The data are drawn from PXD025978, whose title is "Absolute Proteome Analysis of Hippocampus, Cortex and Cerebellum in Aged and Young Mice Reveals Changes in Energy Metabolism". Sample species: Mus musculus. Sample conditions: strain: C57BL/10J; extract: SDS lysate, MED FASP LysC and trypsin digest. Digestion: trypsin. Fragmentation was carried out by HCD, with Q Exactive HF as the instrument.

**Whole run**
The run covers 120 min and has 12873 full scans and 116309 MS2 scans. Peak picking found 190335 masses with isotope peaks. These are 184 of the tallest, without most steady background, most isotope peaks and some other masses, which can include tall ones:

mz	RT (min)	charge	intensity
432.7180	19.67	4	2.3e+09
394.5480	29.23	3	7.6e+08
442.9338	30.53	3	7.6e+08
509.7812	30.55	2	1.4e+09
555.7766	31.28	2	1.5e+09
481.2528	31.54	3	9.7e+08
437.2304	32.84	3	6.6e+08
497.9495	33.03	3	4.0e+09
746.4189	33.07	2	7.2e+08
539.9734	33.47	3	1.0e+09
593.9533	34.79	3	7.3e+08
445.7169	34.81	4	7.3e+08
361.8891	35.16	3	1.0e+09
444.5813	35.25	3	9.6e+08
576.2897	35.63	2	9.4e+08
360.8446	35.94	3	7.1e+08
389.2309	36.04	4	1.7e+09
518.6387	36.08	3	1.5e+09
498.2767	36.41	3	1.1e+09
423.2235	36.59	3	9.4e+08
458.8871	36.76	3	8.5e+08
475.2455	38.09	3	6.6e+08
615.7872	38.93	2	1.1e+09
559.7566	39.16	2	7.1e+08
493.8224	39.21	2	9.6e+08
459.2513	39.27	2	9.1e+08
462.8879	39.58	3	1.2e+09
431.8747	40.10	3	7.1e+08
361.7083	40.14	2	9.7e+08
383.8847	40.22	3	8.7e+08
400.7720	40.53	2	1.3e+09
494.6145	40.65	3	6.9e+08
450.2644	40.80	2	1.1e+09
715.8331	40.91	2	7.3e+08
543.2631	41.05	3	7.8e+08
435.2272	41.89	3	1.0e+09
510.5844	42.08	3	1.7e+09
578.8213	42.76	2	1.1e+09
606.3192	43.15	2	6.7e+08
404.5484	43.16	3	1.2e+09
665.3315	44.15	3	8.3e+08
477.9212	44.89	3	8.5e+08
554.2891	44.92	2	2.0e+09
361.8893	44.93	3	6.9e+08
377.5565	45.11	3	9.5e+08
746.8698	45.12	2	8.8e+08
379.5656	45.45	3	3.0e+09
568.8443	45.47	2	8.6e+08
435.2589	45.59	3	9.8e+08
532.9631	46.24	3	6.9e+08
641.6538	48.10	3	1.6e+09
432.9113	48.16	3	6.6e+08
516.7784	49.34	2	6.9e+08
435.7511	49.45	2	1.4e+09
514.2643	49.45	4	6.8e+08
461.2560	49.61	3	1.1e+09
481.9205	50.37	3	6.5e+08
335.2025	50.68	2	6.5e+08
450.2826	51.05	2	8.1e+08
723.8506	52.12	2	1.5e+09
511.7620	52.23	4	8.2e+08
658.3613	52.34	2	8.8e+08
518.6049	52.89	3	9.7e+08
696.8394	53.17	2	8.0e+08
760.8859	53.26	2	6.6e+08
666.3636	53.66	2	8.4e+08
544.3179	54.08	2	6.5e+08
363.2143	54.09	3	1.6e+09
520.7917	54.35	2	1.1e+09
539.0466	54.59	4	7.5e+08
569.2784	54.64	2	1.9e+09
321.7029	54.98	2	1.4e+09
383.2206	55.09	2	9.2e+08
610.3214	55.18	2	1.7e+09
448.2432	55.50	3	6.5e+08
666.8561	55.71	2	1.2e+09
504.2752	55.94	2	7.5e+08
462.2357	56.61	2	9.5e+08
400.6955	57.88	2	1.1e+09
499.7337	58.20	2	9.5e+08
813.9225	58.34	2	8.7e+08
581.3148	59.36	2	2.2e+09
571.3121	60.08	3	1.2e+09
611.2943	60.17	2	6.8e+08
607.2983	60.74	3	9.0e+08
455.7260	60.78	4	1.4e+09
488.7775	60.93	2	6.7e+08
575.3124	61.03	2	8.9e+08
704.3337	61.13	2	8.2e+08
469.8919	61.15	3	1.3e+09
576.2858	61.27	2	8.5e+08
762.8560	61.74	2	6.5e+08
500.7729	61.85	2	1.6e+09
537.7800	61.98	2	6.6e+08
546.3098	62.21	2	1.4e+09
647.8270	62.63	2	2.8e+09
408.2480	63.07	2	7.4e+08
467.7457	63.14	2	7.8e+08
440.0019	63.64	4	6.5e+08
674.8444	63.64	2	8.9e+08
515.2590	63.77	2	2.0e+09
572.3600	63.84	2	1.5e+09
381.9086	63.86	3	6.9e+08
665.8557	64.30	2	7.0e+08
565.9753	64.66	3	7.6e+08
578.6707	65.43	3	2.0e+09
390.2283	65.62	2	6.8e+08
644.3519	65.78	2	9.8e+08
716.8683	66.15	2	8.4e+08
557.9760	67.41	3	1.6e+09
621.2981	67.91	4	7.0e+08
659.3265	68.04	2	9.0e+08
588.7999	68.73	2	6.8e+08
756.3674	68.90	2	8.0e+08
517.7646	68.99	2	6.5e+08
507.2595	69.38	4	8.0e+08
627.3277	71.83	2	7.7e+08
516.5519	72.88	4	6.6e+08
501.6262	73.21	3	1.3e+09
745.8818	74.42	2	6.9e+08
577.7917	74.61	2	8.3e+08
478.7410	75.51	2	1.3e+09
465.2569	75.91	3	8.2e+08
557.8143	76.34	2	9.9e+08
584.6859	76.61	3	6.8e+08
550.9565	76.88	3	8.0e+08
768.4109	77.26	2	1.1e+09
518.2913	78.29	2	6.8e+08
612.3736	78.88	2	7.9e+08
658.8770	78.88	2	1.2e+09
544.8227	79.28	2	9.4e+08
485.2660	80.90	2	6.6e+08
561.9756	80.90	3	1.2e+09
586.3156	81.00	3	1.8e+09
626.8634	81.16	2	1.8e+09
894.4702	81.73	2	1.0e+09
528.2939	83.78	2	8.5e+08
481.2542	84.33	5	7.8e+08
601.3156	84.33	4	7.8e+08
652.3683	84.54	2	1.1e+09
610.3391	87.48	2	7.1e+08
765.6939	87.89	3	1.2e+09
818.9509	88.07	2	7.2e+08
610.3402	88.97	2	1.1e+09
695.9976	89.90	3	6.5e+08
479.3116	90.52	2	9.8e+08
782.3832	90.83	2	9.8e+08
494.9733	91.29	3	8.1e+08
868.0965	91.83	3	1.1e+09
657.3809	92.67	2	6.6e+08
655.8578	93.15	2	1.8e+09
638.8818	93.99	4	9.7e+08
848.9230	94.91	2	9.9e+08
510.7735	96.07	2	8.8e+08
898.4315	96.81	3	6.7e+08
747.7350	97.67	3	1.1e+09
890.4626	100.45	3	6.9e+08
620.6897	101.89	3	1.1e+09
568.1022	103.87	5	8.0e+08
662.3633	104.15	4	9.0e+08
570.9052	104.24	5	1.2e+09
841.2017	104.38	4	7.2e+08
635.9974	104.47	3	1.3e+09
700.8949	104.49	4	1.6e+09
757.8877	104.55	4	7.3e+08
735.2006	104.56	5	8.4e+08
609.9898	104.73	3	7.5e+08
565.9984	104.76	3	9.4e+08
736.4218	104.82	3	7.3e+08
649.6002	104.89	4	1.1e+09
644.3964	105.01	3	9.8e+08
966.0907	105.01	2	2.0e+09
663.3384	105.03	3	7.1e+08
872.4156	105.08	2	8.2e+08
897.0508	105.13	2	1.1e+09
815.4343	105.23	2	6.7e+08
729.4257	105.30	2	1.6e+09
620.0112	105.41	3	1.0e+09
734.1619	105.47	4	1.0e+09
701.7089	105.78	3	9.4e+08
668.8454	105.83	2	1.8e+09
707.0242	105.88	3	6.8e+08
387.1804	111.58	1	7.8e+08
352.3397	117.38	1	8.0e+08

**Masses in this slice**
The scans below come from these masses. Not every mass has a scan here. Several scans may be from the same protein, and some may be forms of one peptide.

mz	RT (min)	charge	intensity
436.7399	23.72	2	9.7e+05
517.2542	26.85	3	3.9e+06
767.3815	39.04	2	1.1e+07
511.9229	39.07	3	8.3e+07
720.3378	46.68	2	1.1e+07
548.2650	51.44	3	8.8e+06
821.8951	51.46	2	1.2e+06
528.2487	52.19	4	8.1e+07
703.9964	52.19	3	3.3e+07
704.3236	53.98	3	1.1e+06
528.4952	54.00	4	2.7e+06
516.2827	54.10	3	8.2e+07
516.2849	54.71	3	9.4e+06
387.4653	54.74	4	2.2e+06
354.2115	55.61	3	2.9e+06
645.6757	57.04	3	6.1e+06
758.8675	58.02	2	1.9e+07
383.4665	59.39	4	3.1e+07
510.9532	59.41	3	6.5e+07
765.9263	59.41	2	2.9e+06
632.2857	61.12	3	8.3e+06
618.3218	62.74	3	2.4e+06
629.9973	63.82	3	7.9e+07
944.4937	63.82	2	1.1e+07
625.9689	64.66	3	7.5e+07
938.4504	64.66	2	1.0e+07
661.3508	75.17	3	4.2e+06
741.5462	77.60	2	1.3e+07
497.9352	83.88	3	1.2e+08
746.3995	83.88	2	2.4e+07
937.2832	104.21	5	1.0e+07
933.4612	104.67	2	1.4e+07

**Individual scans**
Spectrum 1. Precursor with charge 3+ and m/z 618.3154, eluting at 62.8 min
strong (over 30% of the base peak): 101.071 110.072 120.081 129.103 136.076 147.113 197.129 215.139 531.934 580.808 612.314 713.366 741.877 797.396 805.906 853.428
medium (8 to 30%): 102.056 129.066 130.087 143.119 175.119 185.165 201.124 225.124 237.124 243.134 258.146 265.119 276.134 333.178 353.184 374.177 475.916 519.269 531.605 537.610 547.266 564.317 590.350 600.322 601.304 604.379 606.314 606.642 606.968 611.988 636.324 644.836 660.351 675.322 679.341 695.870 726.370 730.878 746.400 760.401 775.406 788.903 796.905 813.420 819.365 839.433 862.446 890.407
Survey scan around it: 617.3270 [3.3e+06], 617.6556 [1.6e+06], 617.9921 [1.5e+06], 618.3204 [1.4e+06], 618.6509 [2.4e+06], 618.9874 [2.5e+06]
Proposed peptides:
- EIQGHQPRIDDIFER - 99%
Assigned peaks: 101.071: immonium Q | 102.056: a1 | 110.072: immonium H | 120.081: immonium F | 175.119: y1 | 215.139: a2 | 225.124: b2-H2O | 243.134: b2 | 353.184: b3-H2O | 537.610: y13³⁺ | 547.266: b5-H2O | 564.317: y4 | 580.808: y9²⁺ | 612.314: precursor-H2O³⁺ | 636.324: y10-NH3²⁺ | 644.836: y10²⁺ | 675.322: b6-H2O | 679.341: y5 | 713.366: y11²⁺ | 741.877: y12²⁺ | 796.905: y13-H2O²⁺ | 797.396: y13-NH3²⁺ | 805.906: y13²⁺ | 862.446: y14²⁺

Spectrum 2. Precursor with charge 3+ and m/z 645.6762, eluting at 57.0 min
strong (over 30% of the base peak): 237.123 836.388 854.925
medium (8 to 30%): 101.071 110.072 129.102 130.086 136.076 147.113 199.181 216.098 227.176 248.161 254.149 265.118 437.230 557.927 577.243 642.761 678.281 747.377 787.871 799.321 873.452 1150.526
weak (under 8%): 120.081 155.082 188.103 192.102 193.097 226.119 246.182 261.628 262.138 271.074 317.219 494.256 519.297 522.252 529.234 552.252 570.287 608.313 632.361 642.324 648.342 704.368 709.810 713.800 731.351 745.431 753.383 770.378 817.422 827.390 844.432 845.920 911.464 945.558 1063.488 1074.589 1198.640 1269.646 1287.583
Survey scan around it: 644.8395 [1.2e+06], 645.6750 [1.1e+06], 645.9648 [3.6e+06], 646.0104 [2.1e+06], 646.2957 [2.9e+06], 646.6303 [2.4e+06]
Proposed peptides:
- LLSQSHAYQQFLRDTK - 99%
Assigned peaks: 101.071: immonium Q | 110.072: immonium H | 120.081: immonium F | 129.102: y1-H2O | 130.086: y1-NH3 | 136.076: immonium Y | 147.113: y1 | 199.181: a2 | 227.176: b2 | 248.161: y2 | 570.287: y14³⁺ | 648.342: b6-H2O | 747.377: y12²⁺ | 844.432: b14²⁺ | 845.920: y14-H2O²⁺ | 854.925: y14²⁺ | 911.464: y15²⁺ | 1269.646: y10

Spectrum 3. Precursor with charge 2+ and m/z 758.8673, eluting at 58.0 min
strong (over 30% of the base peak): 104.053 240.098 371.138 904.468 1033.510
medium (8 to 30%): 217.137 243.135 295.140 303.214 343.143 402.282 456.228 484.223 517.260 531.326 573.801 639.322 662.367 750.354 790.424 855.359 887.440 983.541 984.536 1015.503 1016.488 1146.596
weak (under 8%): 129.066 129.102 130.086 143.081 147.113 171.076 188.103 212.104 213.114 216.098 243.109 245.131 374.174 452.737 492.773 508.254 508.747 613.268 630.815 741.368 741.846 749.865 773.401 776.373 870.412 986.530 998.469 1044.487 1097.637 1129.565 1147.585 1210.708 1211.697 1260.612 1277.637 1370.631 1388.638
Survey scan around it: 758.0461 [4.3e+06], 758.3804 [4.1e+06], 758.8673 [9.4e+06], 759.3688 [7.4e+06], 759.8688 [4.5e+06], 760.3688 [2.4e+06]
Proposed peptides:
- [Gln->pyro-Glu]-QQMLENQMEVRK - 99%
Assigned peaks: 104.053: immonium M | 129.102: y1-H2O | 130.086: y1-NH3 | 147.113: y1 | 212.104: a2 | 217.137: ML-CO internal | 240.098: b2 | 243.109: NQ internal | 243.135: LE internal | 245.131: ML internal | 303.214: y2 | 343.143: a3 | 371.138: b3 | 374.174: MLE internal | 402.282: y3 | 452.737: y7²⁺ | 456.228: a4 | 484.223: b4 | 508.254: y8-H2O²⁺ | 508.747: y8-NH3²⁺ | 517.260: y8²⁺ | 531.326: y4 | 573.801: y9²⁺ | 613.268: b5 | 630.815: y10-NH3²⁺ | 639.322: y10²⁺ | 662.367: y5 | 749.865: precursor-H2O²⁺ | 750.354: precursor-NH3²⁺ | 773.401: y6-NH3 | 790.424: y6 | 855.359: b7 | 887.440: y7-NH3 | 904.468: y7 | 1015.503: y8-H2O | 1016.488: y8-NH3 | 1033.510: y8 | 1129.565: y9-NH3 | 1146.596: y9 | 1260.612: y10-NH3 | 1277.637: y10 | 1370.631: b11

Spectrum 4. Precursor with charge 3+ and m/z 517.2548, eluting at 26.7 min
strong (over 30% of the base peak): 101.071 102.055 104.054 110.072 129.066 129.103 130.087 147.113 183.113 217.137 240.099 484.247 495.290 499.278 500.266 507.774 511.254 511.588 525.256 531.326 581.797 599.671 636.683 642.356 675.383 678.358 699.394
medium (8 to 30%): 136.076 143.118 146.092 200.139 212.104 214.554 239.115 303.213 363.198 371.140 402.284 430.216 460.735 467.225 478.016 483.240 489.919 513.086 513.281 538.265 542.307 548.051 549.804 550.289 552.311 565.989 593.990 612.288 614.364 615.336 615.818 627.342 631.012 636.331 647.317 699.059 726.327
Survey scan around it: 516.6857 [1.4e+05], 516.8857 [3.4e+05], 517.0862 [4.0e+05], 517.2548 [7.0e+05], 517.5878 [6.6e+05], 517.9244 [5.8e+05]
Relative to scan 3, this peptide measures about 33.02 Da heavier. Shared peaks include that scan's y1, y2, y3 and y4.
Proposed peptides:
- QQMLENQM[Oxidation]EVRK - 99%
Assigned peaks: 101.071: a1 | 102.055: immonium E | 104.054: immonium M | 129.103: y1-H2O | 130.087: y1-NH3 | 147.113: y1 | 239.115: b2-H2O | 240.099: b2-NH3 | 303.213: y2 | 371.140: b3-NH3 | 402.284: y3 | 460.735: y7²⁺ | 483.240: b4-H2O | 511.254: precursor-H2O³⁺ | 511.588: precursor-H2O³⁺ iso1 | 525.256: y8²⁺ | 531.326: y4 | 581.797: y9²⁺ | 614.364: y5-CH4SO | 647.317: y10²⁺ | 678.358: y5 | 726.327: b6-H2O

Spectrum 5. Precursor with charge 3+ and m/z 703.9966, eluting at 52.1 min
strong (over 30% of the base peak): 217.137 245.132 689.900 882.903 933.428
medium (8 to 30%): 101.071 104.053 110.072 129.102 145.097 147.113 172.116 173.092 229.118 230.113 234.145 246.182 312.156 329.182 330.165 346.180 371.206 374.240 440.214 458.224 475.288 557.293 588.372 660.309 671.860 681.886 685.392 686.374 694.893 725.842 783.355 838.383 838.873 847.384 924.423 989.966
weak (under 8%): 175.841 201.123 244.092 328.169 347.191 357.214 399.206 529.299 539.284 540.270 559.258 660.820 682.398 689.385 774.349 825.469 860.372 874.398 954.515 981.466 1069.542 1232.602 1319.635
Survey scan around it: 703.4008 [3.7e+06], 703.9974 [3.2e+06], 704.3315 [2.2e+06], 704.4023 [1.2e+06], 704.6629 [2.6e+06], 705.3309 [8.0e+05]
Proposed peptides:
- MLTAQDMSYDEARNLHSK - 99%
Assigned peaks: 101.071: immonium Q | 104.053: immonium M | 110.072: immonium H | 129.102: y1-H2O | 145.097: TA-CO internal | 147.113: y1 | 173.092: TA internal | 217.137: a2 | 234.145: y2 | 244.092: QD internal | 245.132: b2 | 328.169: b3-H2O | 346.180: b3 | 371.206: y3 | 399.206: b4-H2O | 660.309: b6 | 725.842: y12²⁺ | 774.349: y13-H2O²⁺ | 783.355: y13²⁺ | 825.469: y7 | 838.383: y14-H2O²⁺ | 838.873: y14-NH3²⁺ | 847.384: y14²⁺ | 860.372: b8-H2O | 874.398: y15-NH3²⁺ | 882.903: y15²⁺ | 924.423: y16-H2O²⁺ | 933.428: y16²⁺ | 954.515: y8 | 989.966: y17²⁺ | 1069.542: y9 | 1232.602: y10 | 1319.635: y11

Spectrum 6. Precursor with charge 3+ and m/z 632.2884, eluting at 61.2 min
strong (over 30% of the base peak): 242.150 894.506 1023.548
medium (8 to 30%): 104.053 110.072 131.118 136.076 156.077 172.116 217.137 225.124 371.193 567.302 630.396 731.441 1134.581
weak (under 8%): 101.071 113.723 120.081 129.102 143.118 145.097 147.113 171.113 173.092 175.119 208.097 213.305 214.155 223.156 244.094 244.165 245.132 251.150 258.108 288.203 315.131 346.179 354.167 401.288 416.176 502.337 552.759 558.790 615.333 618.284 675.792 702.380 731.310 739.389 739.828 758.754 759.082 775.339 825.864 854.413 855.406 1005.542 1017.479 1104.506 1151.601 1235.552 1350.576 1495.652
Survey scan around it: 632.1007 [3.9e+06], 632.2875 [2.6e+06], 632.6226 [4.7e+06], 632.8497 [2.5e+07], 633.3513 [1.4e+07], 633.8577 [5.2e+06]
Relative to scan 5, this peptide measures about 215.12 Da lighter. The peaks in common include scan 5's b2 and b3. Moved by the same mass: that scan's y3 to 156.077 (y1 here), y8 to 739.389 (y6 here), y9 to 854.413 (y7 here), y10 to 1017.479 (y8 here), y11 to 1104.506 (y9 here).
Proposed peptides:
- MLTAQDMSYDEARNLH - 99%
Assigned peaks: 101.071: immonium Q | 104.053: immonium M | 110.072: immonium H | 136.076: immonium Y | 156.077: y1 | 217.137: a2 | 245.132: b2 | 251.150: y2-H2O | 315.131: AQD internal | 346.179: b3 | 416.176: TAQD internal | 552.759: y9²⁺ | 618.284: y10²⁺ | 675.792: y11²⁺ | 731.310: y12-NH3²⁺ | 739.389: y6 | 739.828: y12²⁺ | 775.339: y13²⁺ | 825.864: y14²⁺ | 854.413: y7 | 1017.479: y8 | 1104.506: y9 | 1235.552: y10 | 1350.576: y11

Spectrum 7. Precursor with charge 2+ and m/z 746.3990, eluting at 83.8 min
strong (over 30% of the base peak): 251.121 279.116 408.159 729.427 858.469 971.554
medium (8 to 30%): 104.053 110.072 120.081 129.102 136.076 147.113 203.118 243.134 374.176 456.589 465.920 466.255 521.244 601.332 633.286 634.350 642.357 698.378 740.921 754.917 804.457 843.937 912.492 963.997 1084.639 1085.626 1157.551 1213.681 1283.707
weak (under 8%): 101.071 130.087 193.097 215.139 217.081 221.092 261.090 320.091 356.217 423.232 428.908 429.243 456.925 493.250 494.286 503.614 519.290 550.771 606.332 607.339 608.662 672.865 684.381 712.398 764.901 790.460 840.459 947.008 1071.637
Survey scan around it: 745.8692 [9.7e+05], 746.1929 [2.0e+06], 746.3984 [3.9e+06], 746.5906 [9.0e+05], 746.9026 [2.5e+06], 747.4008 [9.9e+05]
Proposed peptides:
- FMELLEPLSERK - 99%
Assigned peaks: 104.053: immonium M | 120.081: immonium F | 129.102: y1-H2O | 130.087: y1-NH3 | 147.113: y1 | 215.139: EL-CO internal | 217.081: SE internal | 243.134: EL internal | 251.121: a2 | 261.090: ME internal | 279.116: b2 | 356.217: ELL internal | 374.176: MEL internal | 408.159: b3 | 493.250: a4 | 519.290: y4 | 521.244: b4 | 607.339: y10²⁺ | 672.865: y11²⁺ | 712.398: y6-NH3 | 729.427: y6 | 840.459: y7-H2O | 858.469: y7 | 971.554: y8 | 1084.639: y9 | 1213.681: y10

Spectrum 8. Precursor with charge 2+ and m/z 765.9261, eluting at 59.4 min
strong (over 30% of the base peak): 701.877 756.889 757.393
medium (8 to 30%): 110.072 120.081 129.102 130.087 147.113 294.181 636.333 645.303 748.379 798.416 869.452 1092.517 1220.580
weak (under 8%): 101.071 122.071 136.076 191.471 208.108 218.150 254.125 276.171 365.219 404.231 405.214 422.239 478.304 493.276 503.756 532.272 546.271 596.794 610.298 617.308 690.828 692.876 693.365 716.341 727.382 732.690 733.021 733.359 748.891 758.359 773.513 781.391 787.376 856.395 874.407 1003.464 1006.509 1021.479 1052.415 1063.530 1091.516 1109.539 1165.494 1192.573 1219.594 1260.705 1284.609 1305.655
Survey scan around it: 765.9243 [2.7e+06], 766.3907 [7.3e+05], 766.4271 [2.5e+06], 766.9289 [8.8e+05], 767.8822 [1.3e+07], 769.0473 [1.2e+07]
Proposed peptides:
- NREAASELLMRLK - 90%
Assigned peaks: 129.102: y1-H2O | 130.087: y1-NH3 | 147.113: y1 | 254.125: b2-NH3 | 636.333: b11²⁺ | 692.876: b12²⁺ | 773.513: y6 | 1260.705: y11

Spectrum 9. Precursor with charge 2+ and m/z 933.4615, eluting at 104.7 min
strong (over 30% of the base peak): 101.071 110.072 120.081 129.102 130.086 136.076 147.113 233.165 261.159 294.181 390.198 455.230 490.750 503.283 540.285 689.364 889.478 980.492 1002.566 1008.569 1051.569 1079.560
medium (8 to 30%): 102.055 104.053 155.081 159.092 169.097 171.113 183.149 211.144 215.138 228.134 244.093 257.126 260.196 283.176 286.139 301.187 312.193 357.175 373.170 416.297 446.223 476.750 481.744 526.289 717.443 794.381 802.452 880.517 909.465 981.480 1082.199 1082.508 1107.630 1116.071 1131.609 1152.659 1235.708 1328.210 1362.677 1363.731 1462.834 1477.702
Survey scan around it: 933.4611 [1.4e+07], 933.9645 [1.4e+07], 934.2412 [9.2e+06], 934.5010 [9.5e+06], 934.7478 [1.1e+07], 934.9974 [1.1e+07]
Proposed peptides:
- FLQDCQELSLWINEK - 99%
Assigned peaks: 101.071: immonium Q | 102.055: immonium E | 120.081: immonium F | 129.102: y1-H2O | 130.086: y1-NH3 | 147.113: y1 | 159.092: immonium W | 233.165: a2 | 261.159: b2 | 357.175: LQD internal | 373.170: y3-NH3 | 390.198: y3 | 503.283: y4 | 689.364: y5 | 794.381: y13-H2O²⁺ | 802.452: y6 | 889.478: y7 | 1002.566: y8 | 1131.609: y9 | 1362.677: y11 | 1477.702: y12
Likely co-fragmented peptide: IGRTHTQDAVPLTLGQEFSGYVQQVQYAMVRIK (4+), giving 171.113: b2 | 260.196: y2 | 416.297: y3 | 717.443: y6 | 980.492: b9 | 1008.569: y8 | 1079.560: b10 | 1107.630: y9

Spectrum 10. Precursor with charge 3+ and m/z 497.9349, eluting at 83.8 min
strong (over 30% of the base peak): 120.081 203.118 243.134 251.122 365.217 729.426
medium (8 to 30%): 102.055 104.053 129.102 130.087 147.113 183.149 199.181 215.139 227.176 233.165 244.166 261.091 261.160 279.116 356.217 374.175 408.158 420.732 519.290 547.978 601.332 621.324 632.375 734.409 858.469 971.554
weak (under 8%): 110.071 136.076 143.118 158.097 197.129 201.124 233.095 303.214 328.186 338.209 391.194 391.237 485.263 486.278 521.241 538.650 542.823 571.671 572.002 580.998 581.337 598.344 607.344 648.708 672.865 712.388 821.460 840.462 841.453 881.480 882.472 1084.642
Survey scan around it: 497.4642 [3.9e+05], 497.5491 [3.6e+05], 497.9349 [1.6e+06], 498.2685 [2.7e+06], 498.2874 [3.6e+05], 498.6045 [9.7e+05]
Same neutral mass as scan 7, at another charge and at about the same time. The peaks in common include scan 7's y1, y4, y6, y7, y8, y9, y10²⁺ and y11²⁺.
Proposed peptides:
- FMELLEPLSERK - 99%
Assigned peaks: 102.055: immonium E | 104.053: immonium M | 120.081: immonium F | 129.102: y1-H2O | 130.087: y1-NH3 | 147.113: y1 | 199.181: LL-CO internal | 201.124: LS internal | 215.139: EL-CO internal | 227.176: LL internal | 233.095: ME-CO internal | 243.134: EL internal | 251.122: a2 | 261.091: ME internal | 279.116: b2 | 303.214: y2 | 338.209: ELL-H2O internal | 356.217: ELL internal | 365.217: y6²⁺ | 374.175: MEL internal | 408.158: b3 | 420.732: y7-H2O²⁺ | 485.263: ELLE internal | 486.278: y8²⁺ | 519.290: y4 | 521.241: b4 | 542.823: y9²⁺ | 598.344: y10-H2O²⁺ | 607.344: y10²⁺ | 632.375: y5 | 672.865: y11²⁺ | 729.426: y6 | 840.462: y7-H2O | 858.469: y7 | 971.554: y8 | 1084.642: y9

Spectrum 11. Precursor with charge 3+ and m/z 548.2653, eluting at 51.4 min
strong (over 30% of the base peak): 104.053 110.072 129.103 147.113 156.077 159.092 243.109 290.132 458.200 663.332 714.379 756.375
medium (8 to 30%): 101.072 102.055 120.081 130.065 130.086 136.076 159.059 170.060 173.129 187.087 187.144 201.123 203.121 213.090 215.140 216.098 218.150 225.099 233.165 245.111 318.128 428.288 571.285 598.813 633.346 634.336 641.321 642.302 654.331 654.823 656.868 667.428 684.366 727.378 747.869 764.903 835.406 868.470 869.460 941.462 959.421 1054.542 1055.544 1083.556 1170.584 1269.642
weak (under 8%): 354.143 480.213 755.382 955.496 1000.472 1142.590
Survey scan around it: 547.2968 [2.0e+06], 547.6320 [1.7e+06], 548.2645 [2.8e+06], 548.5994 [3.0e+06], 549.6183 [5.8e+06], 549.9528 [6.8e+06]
Proposed peptides:
- MWENRQNLLSQSH - 99%
Assigned peaks: 101.072: immonium Q | 102.055: immonium E | 104.053: immonium M | 110.072: immonium H | 156.077: y1 | 159.092: immonium W | 173.129: LS-CO internal | 201.123: LS internal | 216.098: SQ internal | 225.099: y2-H2O | 243.109: y2 | 290.132: a2 | 318.128: b2 | 354.143: y3-NH3 | 458.200: y4 | 480.213: b7²⁺ | 571.285: y5 | 598.813: y10²⁺ | 654.331: y11-H2O²⁺ | 654.823: y11-NH3²⁺ | 663.332: y11²⁺ | 684.366: y6 | 747.869: y12-NH3²⁺ | 756.375: y12²⁺ | 959.421: b7

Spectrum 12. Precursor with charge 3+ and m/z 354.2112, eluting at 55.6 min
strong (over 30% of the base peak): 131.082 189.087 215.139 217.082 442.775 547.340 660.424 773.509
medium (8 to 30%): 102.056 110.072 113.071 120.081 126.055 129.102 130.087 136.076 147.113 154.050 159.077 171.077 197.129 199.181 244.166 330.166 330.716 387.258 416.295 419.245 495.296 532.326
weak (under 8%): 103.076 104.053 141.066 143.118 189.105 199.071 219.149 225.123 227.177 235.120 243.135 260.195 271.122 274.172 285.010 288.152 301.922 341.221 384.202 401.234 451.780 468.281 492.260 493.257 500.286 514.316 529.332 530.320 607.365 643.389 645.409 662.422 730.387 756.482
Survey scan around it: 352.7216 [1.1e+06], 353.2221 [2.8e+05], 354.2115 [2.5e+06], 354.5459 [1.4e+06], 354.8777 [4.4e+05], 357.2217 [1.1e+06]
Proposed peptides:
- ASELLMRLK - 99%
Assigned peaks: 102.056: immonium E | 104.053: immonium M | 129.102: y1-H2O | 130.087: y1-NH3 | 131.082: a2 | 141.066: b2-H2O | 147.113: y1 | 159.077: b2 | 189.087: SE-CO internal | 199.071: SE-H2O internal | 199.181: LL-CO internal | 215.139: EL-CO internal | 217.082: SE internal | 225.123: EL-H2O internal | 227.177: LL internal | 243.135: EL internal | 260.195: y2 | 274.172: y4²⁺ | 288.152: MR internal | 330.166: SEL internal | 330.716: y5²⁺ | 387.258: y6²⁺ | 401.234: LMR internal | 416.295: y3 | 442.775: y7-H2O²⁺ | 451.780: y7²⁺ | 495.296: y8²⁺ | 514.316: LLMR internal | 529.332: y4-H2O | 547.340: y4 | 660.424: y5 | 756.482: y6-NH3 | 773.509: y6

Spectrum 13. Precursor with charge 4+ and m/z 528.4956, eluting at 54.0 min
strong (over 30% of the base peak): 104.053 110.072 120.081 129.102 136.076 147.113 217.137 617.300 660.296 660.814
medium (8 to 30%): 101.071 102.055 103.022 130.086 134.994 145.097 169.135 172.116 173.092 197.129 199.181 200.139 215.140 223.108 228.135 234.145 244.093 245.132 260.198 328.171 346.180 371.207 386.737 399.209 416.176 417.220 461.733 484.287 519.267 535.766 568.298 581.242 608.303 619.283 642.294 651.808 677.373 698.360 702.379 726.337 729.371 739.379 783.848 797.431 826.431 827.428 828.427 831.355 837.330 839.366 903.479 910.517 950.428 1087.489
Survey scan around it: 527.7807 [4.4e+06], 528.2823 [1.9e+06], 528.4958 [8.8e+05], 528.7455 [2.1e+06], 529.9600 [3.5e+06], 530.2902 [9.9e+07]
Against scan 5, the neutral mass is about 0.99 Da heavier. The peaks in common include that scan's b2, b3, b6, y1, y2 and y3. Moved by the same mass, divided by the ion's charge: scan 5's y12²⁺ to 726.337, y13²⁺ to 783.848.
Proposed peptides:
- MLTAQDMSYDEARN[Deamidated]LHSK - 90%
Assigned peaks: 101.071: immonium Q | 102.055: immonium E | 104.053: immonium M | 110.072: immonium H | 129.102: y1-H2O | 130.086: y1-NH3 | 136.076: immonium Y | 145.097: TA-CO internal | 147.113: y1 | 173.092: TA internal | 197.129: LT-H2O internal | 215.140: LT internal | 217.137: a2 | 234.145: y2 | 244.093: QD internal | 245.132: b2 | 328.171: b3-H2O | 346.180: b3 | 371.207: y3 | 399.209: b4-H2O | 416.176: TAQD internal | 417.220: b4 | 484.287: y4 | 535.766: y9²⁺ | 617.300: y10²⁺ | 642.294: b6-H2O | 651.808: y11-H2O²⁺ | 660.296: b6 | 660.814: y11²⁺ | 726.337: y12²⁺ | 783.848: y13²⁺ | 839.366: y14-NH3²⁺

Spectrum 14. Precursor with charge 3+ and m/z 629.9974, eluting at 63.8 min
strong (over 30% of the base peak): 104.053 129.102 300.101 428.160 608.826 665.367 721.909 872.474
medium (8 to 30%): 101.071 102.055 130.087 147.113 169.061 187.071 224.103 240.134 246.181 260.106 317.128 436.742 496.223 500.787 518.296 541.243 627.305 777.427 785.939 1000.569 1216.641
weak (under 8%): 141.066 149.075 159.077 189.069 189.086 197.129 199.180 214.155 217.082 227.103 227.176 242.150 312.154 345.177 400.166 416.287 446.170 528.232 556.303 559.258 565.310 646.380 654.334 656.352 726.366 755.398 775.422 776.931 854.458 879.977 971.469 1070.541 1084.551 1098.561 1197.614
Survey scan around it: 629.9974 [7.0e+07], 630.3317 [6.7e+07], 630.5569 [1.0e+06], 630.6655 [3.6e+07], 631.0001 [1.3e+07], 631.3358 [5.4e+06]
Proposed peptides:
- EGMQLISEKPETEAVVK - 99%
Assigned peaks: 101.071: immonium Q | 102.055: a1 | 104.053: immonium M | 129.102: y1-H2O | 130.087: y1-NH3 | 147.113: y1 | 159.077: a2 | 169.061: b2-H2O | 187.071: b2 | 189.069: GM internal | 189.086: SE-CO internal | 199.180: LI-CO internal | 214.155: QL-CO internal | 217.082: SE internal | 227.103: PE internal | 227.176: LI internal | 242.150: QL internal | 246.181: y2 | 260.106: MQ internal | 300.101: b3-H2O | 317.128: GMQ internal | 345.177: SEK internal | 416.287: y4 | 428.160: b4-H2O | 436.742: y8²⁺ | 446.170: b4 | 500.787: y9²⁺ | 528.232: PETEA internal | 541.243: b5-H2O | 556.303: y10-H2O²⁺ | 559.258: b5 | 565.310: y10²⁺ | 608.826: y11²⁺ | 646.380: y6 | 654.334: b6-H2O | 665.367: y12²⁺ | 721.909: y13²⁺ | 775.422: y7 | 776.931: y14-H2O²⁺ | 777.427: y14-NH3²⁺ | 785.939: y14²⁺ | 854.458: y8-H2O | 872.474: y8 | 879.977: y16²⁺ | 1000.569: y9 | 1216.641: y11

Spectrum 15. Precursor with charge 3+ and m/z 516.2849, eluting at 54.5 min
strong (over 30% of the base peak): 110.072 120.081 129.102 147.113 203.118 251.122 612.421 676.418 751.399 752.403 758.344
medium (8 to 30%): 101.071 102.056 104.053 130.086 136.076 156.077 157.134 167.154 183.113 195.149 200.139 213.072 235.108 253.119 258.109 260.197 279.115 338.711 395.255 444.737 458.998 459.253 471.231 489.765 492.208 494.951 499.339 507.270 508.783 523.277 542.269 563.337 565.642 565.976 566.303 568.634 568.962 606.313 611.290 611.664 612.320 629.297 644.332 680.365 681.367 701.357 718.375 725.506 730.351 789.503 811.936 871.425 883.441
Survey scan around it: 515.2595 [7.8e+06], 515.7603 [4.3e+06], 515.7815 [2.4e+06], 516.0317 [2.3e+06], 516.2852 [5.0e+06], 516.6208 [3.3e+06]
Compared with scan 8, the neutral mass is about 16.00 Da heavier. Recurring here: scan 8's y1. Shifted by that mass, divided by the ion's charge: scan 8's b11²⁺ to 644.332, y6 to 789.503.
Proposed peptides:
- NREAASELLM[Oxidation]RLK - 99%
Assigned peaks: 102.056: immonium E | 104.053: immonium M | 129.102: y1-H2O | 130.086: y1-NH3 | 147.113: y1 | 200.139: y3-NH3²⁺ | 260.197: y2 | 338.711: y5²⁺ | 395.255: y6²⁺ | 471.231: b4 | 494.951: precursor-CH4SO³⁺ | 499.339: y4-CH4SO | 542.269: b5 | 563.337: y4 | 611.290: b6-H2O | 612.421: y5-CH4SO | 629.297: b6 | 644.332: b11²⁺ | 676.418: y5 | 725.506: y6-CH4SO | 730.351: a7 | 758.344: b7 | 789.503: y6 | 871.425: b8

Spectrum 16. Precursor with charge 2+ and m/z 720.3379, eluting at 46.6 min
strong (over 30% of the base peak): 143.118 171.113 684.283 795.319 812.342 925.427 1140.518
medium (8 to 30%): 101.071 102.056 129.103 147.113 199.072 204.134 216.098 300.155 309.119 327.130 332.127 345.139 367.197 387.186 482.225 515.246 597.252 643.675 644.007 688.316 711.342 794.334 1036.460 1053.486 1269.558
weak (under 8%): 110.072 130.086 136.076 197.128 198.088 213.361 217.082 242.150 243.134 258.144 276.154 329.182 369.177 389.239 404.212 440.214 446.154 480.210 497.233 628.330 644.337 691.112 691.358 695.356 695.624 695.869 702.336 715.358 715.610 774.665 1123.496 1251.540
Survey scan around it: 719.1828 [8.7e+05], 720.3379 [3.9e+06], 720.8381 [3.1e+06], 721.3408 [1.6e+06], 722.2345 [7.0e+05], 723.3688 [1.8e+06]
Proposed peptides:
- GLESQIQSDDYGK - 99%
Assigned peaks: 101.071: immonium Q | 102.056: immonium E | 129.103: y1-H2O | 130.086: y1-NH3 | 136.076: immonium Y | 143.118: a2 | 147.113: y1 | 171.113: b2 | 198.088: SQ-H2O internal | 199.072: ES-H2O internal | 204.134: y2 | 216.098: SQ internal | 217.082: ES internal | 242.150: QI internal | 243.134: LE internal | 300.155: b3 | 327.130: ESQ-H2O internal | 329.182: SQI internal | 345.139: ESQ internal | 367.197: y3 | 369.177: b4-H2O | 387.186: b4 | 446.154: QSDD internal | 482.225: y4 | 497.233: b5-H2O | 515.246: b5 | 597.252: y5 | 628.330: b6 | 684.283: y6 | 794.334: y7-H2O | 795.319: y7-NH3 | 812.342: y7 | 925.427: y8 | 1036.460: y9-NH3 | 1053.486: y9 | 1123.496: y10-NH3 | 1140.518: y10 | 1251.540: y11-H2O | 1269.558: y11

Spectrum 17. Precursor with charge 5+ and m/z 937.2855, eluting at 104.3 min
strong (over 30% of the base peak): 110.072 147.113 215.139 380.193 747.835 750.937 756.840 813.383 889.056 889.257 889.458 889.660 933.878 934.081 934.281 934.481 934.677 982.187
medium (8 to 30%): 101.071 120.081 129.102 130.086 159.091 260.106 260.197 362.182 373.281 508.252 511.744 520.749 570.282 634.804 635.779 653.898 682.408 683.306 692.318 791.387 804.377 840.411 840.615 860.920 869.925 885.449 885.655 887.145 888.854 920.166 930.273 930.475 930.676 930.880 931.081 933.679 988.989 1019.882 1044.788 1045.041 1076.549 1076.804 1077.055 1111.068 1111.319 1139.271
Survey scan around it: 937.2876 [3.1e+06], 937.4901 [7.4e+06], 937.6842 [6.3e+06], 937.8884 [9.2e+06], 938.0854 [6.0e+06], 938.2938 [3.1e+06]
Proposed peptides:
- EIHQFNRDVEDEILWVGERMPLATSTDHGHNLQTVQLLIK - 90%
Assigned peaks: 101.071: immonium Q | 110.072: immonium H | 120.081: immonium F | 129.102: y1-H2O | 130.086: y1-NH3 | 147.113: y1 | 159.091: immonium W | 215.139: a2 | 260.197: y2 | 362.182: b3-H2O | 373.281: y3 | 380.193: b3 | 508.252: b4 | 511.744: b8-H2O²⁺ | 520.749: b8²⁺ | 570.282: b9²⁺ | 634.804: b10²⁺ | 653.898: y11²⁺ | 682.408: y12²⁺ | 683.306: b11-H2O²⁺ | 692.318: b11²⁺ | 747.835: b12-H2O²⁺ | 750.937: y13²⁺ | 756.840: b12²⁺ | 804.377: b13-H2O²⁺ | 813.383: b13²⁺ | 860.920: b14-H2O²⁺ | 869.925: b14²⁺ | 887.145: y24³⁺ | 888.854: y38⁵⁺ | 889.056: y38⁵⁺ iso1 | 889.257: y38⁵⁺ iso2 | 889.458: y38⁵⁺ iso3 | 920.166: y25³⁺ | 933.679: precursor-H2O⁵⁺ | 933.878: precursor-NH3⁵⁺ | 934.081: precursor-NH3⁵⁺ iso1 | 934.281: precursor-NH3⁵⁺ iso2 | 934.481: precursor-NH3⁵⁺ iso3 | 982.187: y26³⁺ | 1019.882: y27³⁺

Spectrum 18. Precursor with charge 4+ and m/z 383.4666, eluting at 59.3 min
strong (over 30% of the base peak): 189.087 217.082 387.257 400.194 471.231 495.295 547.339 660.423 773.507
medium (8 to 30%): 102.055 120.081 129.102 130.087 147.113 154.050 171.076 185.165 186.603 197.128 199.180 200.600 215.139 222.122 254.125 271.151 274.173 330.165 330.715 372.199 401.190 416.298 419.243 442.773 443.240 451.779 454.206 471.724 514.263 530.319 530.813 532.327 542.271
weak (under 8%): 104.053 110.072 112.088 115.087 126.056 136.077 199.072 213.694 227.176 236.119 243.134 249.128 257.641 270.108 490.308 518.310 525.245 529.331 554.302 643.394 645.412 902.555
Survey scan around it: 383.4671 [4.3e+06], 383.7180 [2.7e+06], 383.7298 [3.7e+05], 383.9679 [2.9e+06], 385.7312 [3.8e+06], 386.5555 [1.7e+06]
Relative to scan 15, this peptide measures about 16.00 Da lighter. Shared peaks include that scan's b4, b5 and y1. Moved by the same mass, divided by the ion's charge: that scan's y4 to 547.339, y5 to 660.423, y5²⁺ to 330.715, y6 to 773.507, y6²⁺ to 387.257.
Proposed peptides:
- NREAASELLMRLK - 99%
Assigned peaks: 102.055: immonium E | 104.053: immonium M | 112.088: immonium R-NH3 | 129.102: y1-H2O | 130.087: y1-NH3 | 147.113: y1 | 189.087: SE-CO internal | 199.072: SE-H2O internal | 199.180: LL-CO internal | 200.600: b3²⁺ | 215.139: EL-CO internal | 217.082: SE internal | 227.176: LL internal | 236.119: b4²⁺ | 243.134: EL internal | 254.125: b2-NH3 | 271.151: b2 | 274.173: y4²⁺ | 330.165: SEL internal | 330.715: y5²⁺ | 372.199: a3 | 387.257: y6²⁺ | 400.194: b3 | 416.298: y3 | 442.773: y7-H2O²⁺ | 443.240: a4 | 451.779: y7²⁺ | 454.206: b4-NH3 | 471.231: b4 | 495.295: y8²⁺ | 525.245: b5-NH3 | 529.331: y4-H2O | 530.813: y9²⁺ | 542.271: b5 | 547.339: y4 | 643.394: y5-NH3 | 660.423: y5 | 773.507: y6 | 902.555: y7

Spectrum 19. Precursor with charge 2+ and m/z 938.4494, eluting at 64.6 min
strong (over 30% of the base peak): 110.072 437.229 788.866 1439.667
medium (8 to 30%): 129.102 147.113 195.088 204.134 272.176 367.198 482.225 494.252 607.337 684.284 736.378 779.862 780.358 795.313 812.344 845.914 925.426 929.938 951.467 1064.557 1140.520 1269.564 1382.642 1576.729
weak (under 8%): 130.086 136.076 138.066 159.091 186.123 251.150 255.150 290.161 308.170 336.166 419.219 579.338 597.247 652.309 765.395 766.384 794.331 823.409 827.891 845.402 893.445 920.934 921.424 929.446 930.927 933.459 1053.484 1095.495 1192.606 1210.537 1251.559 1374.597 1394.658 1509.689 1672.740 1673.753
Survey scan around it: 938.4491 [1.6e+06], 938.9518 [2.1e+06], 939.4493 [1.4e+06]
Relative to scan 16, the neutral mass is about 436.22 Da heavier. Recurring here: that scan's y4, y5, y6, y7, y8, y9, y10 and y11. Moved by the same mass: scan 16's b2 to 607.337 (b5 here), b3 to 736.378 (b6 here), b4 to 823.409 (b7 here), b5 to 951.467 (b8 here), b6 to 1064.557 (b9 here).
Proposed peptides:
- WLHGLESQIQSDDYGK - 99%
Assigned peaks: 110.072: immonium H | 129.102: y1-H2O | 130.086: y1-NH3 | 136.076: immonium Y | 147.113: y1 | 159.091: immonium W | 186.123: y2-H2O | 195.088: HG internal | 204.134: y2 | 251.150: LH internal | 272.176: a2 | 308.170: LHG internal | 367.198: y3 | 419.219: b3-H2O | 437.229: b3 | 482.225: y4 | 494.252: b4 | 579.338: a5 | 597.247: y5 | 607.337: b5 | 684.284: y6 | 736.378: b6 | 779.862: y14-H2O²⁺ | 780.358: y14-NH3²⁺ | 788.866: y14²⁺ | 794.331: y7-H2O | 795.313: y7-NH3 | 812.344: y7 | 823.409: b7 | 845.402: y15²⁺ | 925.426: y8 | 929.446: precursor-H2O²⁺ | 929.938: precursor-NH3²⁺ | 933.459: b8-H2O | 951.467: b8 | 1053.484: y9 | 1064.557: b9 | 1140.520: y10 | 1192.606: b10 | 1251.559: y11-H2O | 1269.564: y11 | 1382.642: y12 | 1394.658: b12 | 1439.667: y13 | 1509.689: b13 | 1576.729: y14

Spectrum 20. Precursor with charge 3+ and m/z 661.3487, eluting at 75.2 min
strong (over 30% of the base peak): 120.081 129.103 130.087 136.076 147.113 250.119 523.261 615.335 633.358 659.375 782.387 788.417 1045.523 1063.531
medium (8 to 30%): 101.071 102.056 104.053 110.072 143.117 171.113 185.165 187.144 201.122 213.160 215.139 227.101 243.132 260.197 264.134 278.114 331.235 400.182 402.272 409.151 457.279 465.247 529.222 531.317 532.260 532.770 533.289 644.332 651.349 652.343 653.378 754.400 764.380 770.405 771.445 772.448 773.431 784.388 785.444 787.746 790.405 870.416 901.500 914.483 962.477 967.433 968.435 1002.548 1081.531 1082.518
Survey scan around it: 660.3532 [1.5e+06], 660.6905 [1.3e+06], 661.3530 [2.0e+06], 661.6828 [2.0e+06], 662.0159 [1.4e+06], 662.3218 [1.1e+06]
Proposed peptides:
- VLAHTEMPTTLEGAEAAIK - 99%
Assigned peaks: 102.056: immonium E | 104.053: immonium M | 110.072: immonium H | 129.103: y1-H2O | 130.087: y1-NH3 | 147.113: y1 | 185.165: a2 | 187.144: TL-CO internal | 213.160: b2 | 215.139: TL internal | 243.132: LE internal | 260.197: y2 | 331.235: y3 | 402.272: y4 | 531.317: y5 | 651.349: b6 | 659.375: y7 | 764.380: b7-H2O | 770.405: y8-H2O | 782.387: b7 | 788.417: y8 | 901.500: y9 | 962.477: b9-H2O | 1002.548: y10 | 1063.531: b10-H2O | 1081.531: b10

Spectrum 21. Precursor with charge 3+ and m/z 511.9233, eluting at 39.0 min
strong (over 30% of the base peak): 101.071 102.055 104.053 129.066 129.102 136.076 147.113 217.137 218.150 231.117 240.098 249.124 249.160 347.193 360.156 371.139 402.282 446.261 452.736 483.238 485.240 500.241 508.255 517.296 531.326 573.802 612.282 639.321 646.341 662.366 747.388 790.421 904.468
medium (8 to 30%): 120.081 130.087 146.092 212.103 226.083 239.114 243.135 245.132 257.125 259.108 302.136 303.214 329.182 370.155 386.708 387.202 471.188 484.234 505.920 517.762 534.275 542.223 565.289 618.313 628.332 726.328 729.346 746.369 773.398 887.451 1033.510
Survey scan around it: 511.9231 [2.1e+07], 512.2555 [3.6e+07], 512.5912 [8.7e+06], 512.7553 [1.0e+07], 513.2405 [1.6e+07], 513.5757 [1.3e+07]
Against scan 4, the neutral mass is about 15.99 Da lighter. Recurring here: that scan's y1, y2, y3 and y4. Moved by the same mass, divided by the ion's charge: that scan's y5 to 662.366, y7²⁺ to 452.736, y9²⁺ to 573.802, y10²⁺ to 639.321.
Proposed peptides:
- QQMLENQMEVRK - 99%
Assigned peaks: 101.071: a1 | 102.055: immonium E | 104.053: immonium M | 129.102: y1-H2O | 130.087: y1-NH3 | 147.113: y1 | 217.137: ML-CO internal | 239.114: b2-H2O | 240.098: b2-NH3 | 243.135: LE internal | 245.132: ML internal | 257.125: b2 | 303.214: y2 | 360.156: MEV internal | 370.155: b3-H2O | 371.139: b3-NH3 | 386.708: y6-H2O²⁺ | 387.202: y6-NH3²⁺ | 402.282: y3 | 452.736: y7²⁺ | 483.238: b4-H2O | 505.920: precursor-H2O³⁺ | 508.255: y8-H2O²⁺ | 531.326: y4 | 565.289: y9-NH3²⁺ | 573.802: y9²⁺ | 612.282: b5-H2O | 639.321: y10²⁺ | 662.366: y5 | 726.328: b6-H2O | 773.398: y6-NH3 | 790.421: y6 | 904.468: y7 | 1033.510: y8

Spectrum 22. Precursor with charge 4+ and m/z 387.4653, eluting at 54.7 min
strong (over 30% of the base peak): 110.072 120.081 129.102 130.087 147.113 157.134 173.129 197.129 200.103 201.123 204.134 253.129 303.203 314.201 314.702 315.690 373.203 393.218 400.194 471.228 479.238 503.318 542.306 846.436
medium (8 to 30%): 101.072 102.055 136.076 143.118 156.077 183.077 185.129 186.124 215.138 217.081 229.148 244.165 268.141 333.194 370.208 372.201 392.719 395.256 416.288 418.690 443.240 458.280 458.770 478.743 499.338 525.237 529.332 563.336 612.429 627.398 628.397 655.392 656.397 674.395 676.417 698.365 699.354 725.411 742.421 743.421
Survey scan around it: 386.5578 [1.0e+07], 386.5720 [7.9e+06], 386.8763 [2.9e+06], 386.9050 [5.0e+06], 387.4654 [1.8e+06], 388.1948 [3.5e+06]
The same neutral mass as scan 15, at another charge and at about the same time. The peaks in common include scan 15's b4, y1, y4, y5 and y6²⁺.
Proposed peptides:
- NREAASELLM[Oxidation]RLK - 90%
Assigned peaks: 102.055: immonium E | 129.102: y1-H2O | 130.087: y1-NH3 | 147.113: y1 | 372.201: a3 | 395.256: y6²⁺ | 400.194: b3 | 443.240: a4 | 471.228: b4 | 499.338: y4-CH4SO | 525.237: b5-NH3 | 563.336: y4 | 676.417: y5
Likely co-fragmented peptide: TGRGLGLSIVGK (3+), giving 204.134: y2 | 303.203: y3 | 416.288: y4 | 503.318: y5 | 542.306: b6 | 655.392: b7 | 742.421: b8

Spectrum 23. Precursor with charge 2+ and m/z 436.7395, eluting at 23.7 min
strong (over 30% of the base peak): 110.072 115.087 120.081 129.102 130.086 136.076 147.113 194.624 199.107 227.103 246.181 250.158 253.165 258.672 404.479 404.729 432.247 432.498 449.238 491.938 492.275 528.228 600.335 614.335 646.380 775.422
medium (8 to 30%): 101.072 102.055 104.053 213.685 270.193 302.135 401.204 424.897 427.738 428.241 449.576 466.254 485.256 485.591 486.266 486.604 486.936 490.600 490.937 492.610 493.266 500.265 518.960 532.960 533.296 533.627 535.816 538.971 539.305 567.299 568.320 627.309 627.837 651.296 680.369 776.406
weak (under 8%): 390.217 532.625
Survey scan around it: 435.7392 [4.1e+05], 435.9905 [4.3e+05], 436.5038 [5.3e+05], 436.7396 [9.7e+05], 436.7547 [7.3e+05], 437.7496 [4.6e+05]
Relative to scan 14, the neutral mass is about 1015.51 Da lighter. Shared peaks include scan 14's y1, y2, y6 and y7.
Proposed peptides:
- PETEAVVK - 95%
Assigned peaks: 102.055: immonium E | 129.102: y1-H2O | 130.086: y1-NH3 | 147.113: y1 | 199.107: a2 | 227.103: b2 | 246.181: y2 | 302.135: TEA internal | 401.204: TEAV internal | 427.738: precursor-H2O²⁺ | 528.228: b5 | 627.309: b6 | 646.380: y6 | 775.422: y7

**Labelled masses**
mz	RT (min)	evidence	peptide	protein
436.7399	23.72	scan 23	PETEAVVK	Sptbn1
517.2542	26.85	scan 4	QQMLENQM[Oxidation]EVRK	Sptbn1
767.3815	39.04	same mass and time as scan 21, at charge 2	QQMLENQMEVRK	Sptbn1
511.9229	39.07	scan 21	QQMLENQMEVRK	Sptbn1
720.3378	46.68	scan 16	GLESQIQSDDYGK	Sptbn1
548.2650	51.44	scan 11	MWENRQNLLSQSH	Sptbn1
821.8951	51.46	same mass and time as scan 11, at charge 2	MWENRQNLLSQSH	Sptbn1
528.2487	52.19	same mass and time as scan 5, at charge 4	MLTAQDMSYDEARNLHSK	Sptbn1
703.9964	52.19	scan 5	MLTAQDMSYDEARNLHSK	Sptbn1
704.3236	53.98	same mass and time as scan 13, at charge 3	MLTAQDMSYDEARN[Deamidated]LHSK	Sptbn1
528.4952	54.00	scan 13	MLTAQDMSYDEARN[Deamidated]LHSK	Sptbn1
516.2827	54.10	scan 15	NREAASELLM[Oxidation]RLK	Sptbn1
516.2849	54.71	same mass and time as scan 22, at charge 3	NREAASELLM[Oxidation]RLK	Sptbn1
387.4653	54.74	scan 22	NREAASELLM[Oxidation]RLK	Sptbn1
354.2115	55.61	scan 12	ASELLMRLK	Sptbn1
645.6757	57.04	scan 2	LLSQSHAYQQFLRDTK	Sptbn1
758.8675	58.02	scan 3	[Gln->pyro-Glu]-QQMLENQMEVRK	Sptbn1
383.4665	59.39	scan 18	NREAASELLMRLK	Sptbn1
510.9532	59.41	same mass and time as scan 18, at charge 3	NREAASELLMRLK	Sptbn1
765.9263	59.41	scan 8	NREAASELLMRLK	Sptbn1
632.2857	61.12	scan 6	MLTAQDMSYDEARNLH	Sptbn1
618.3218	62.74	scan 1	EIQGHQPRIDDIFER	Sptbn1
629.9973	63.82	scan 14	EGMQLISEKPETEAVVK	Sptbn1
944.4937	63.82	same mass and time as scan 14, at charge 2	EGMQLISEKPETEAVVK	Sptbn1
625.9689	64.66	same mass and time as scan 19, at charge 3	WLHGLESQIQSDDYGK	Sptbn1
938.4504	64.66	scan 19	WLHGLESQIQSDDYGK	Sptbn1
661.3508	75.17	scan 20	VLAHTEMPTTLEGAEAAIK	Sptbn1
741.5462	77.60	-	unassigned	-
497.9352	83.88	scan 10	FMELLEPLSERK	Sptbn1
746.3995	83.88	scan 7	FMELLEPLSERK	Sptbn1
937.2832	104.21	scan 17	EIHQFNRDVEDEILWVGERMPLATSTDHGHNLQTVQLLIK	Sptbn1
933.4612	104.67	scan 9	FLQDCQELSLWINEK	Sptbn1

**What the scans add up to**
- Scans 1, 2, 3, 4, 5, 6, 7, 8, 9, 10, 11, 12, 13, 14, 15, 16, 17, 18, 19, 20, 21, 22 and 23: 16 peptides of Spectrin beta chain, non-erythrocytic 1 (Sptbn1, Q62261). These scans cover residues 1157-1179, 1191-1209, 1260-1272, 1280-1312, 1336-1352, 1395-1410, 1422-1433, 1467-1478, 1486-1525 and 1533-1547 of its 2363 residues.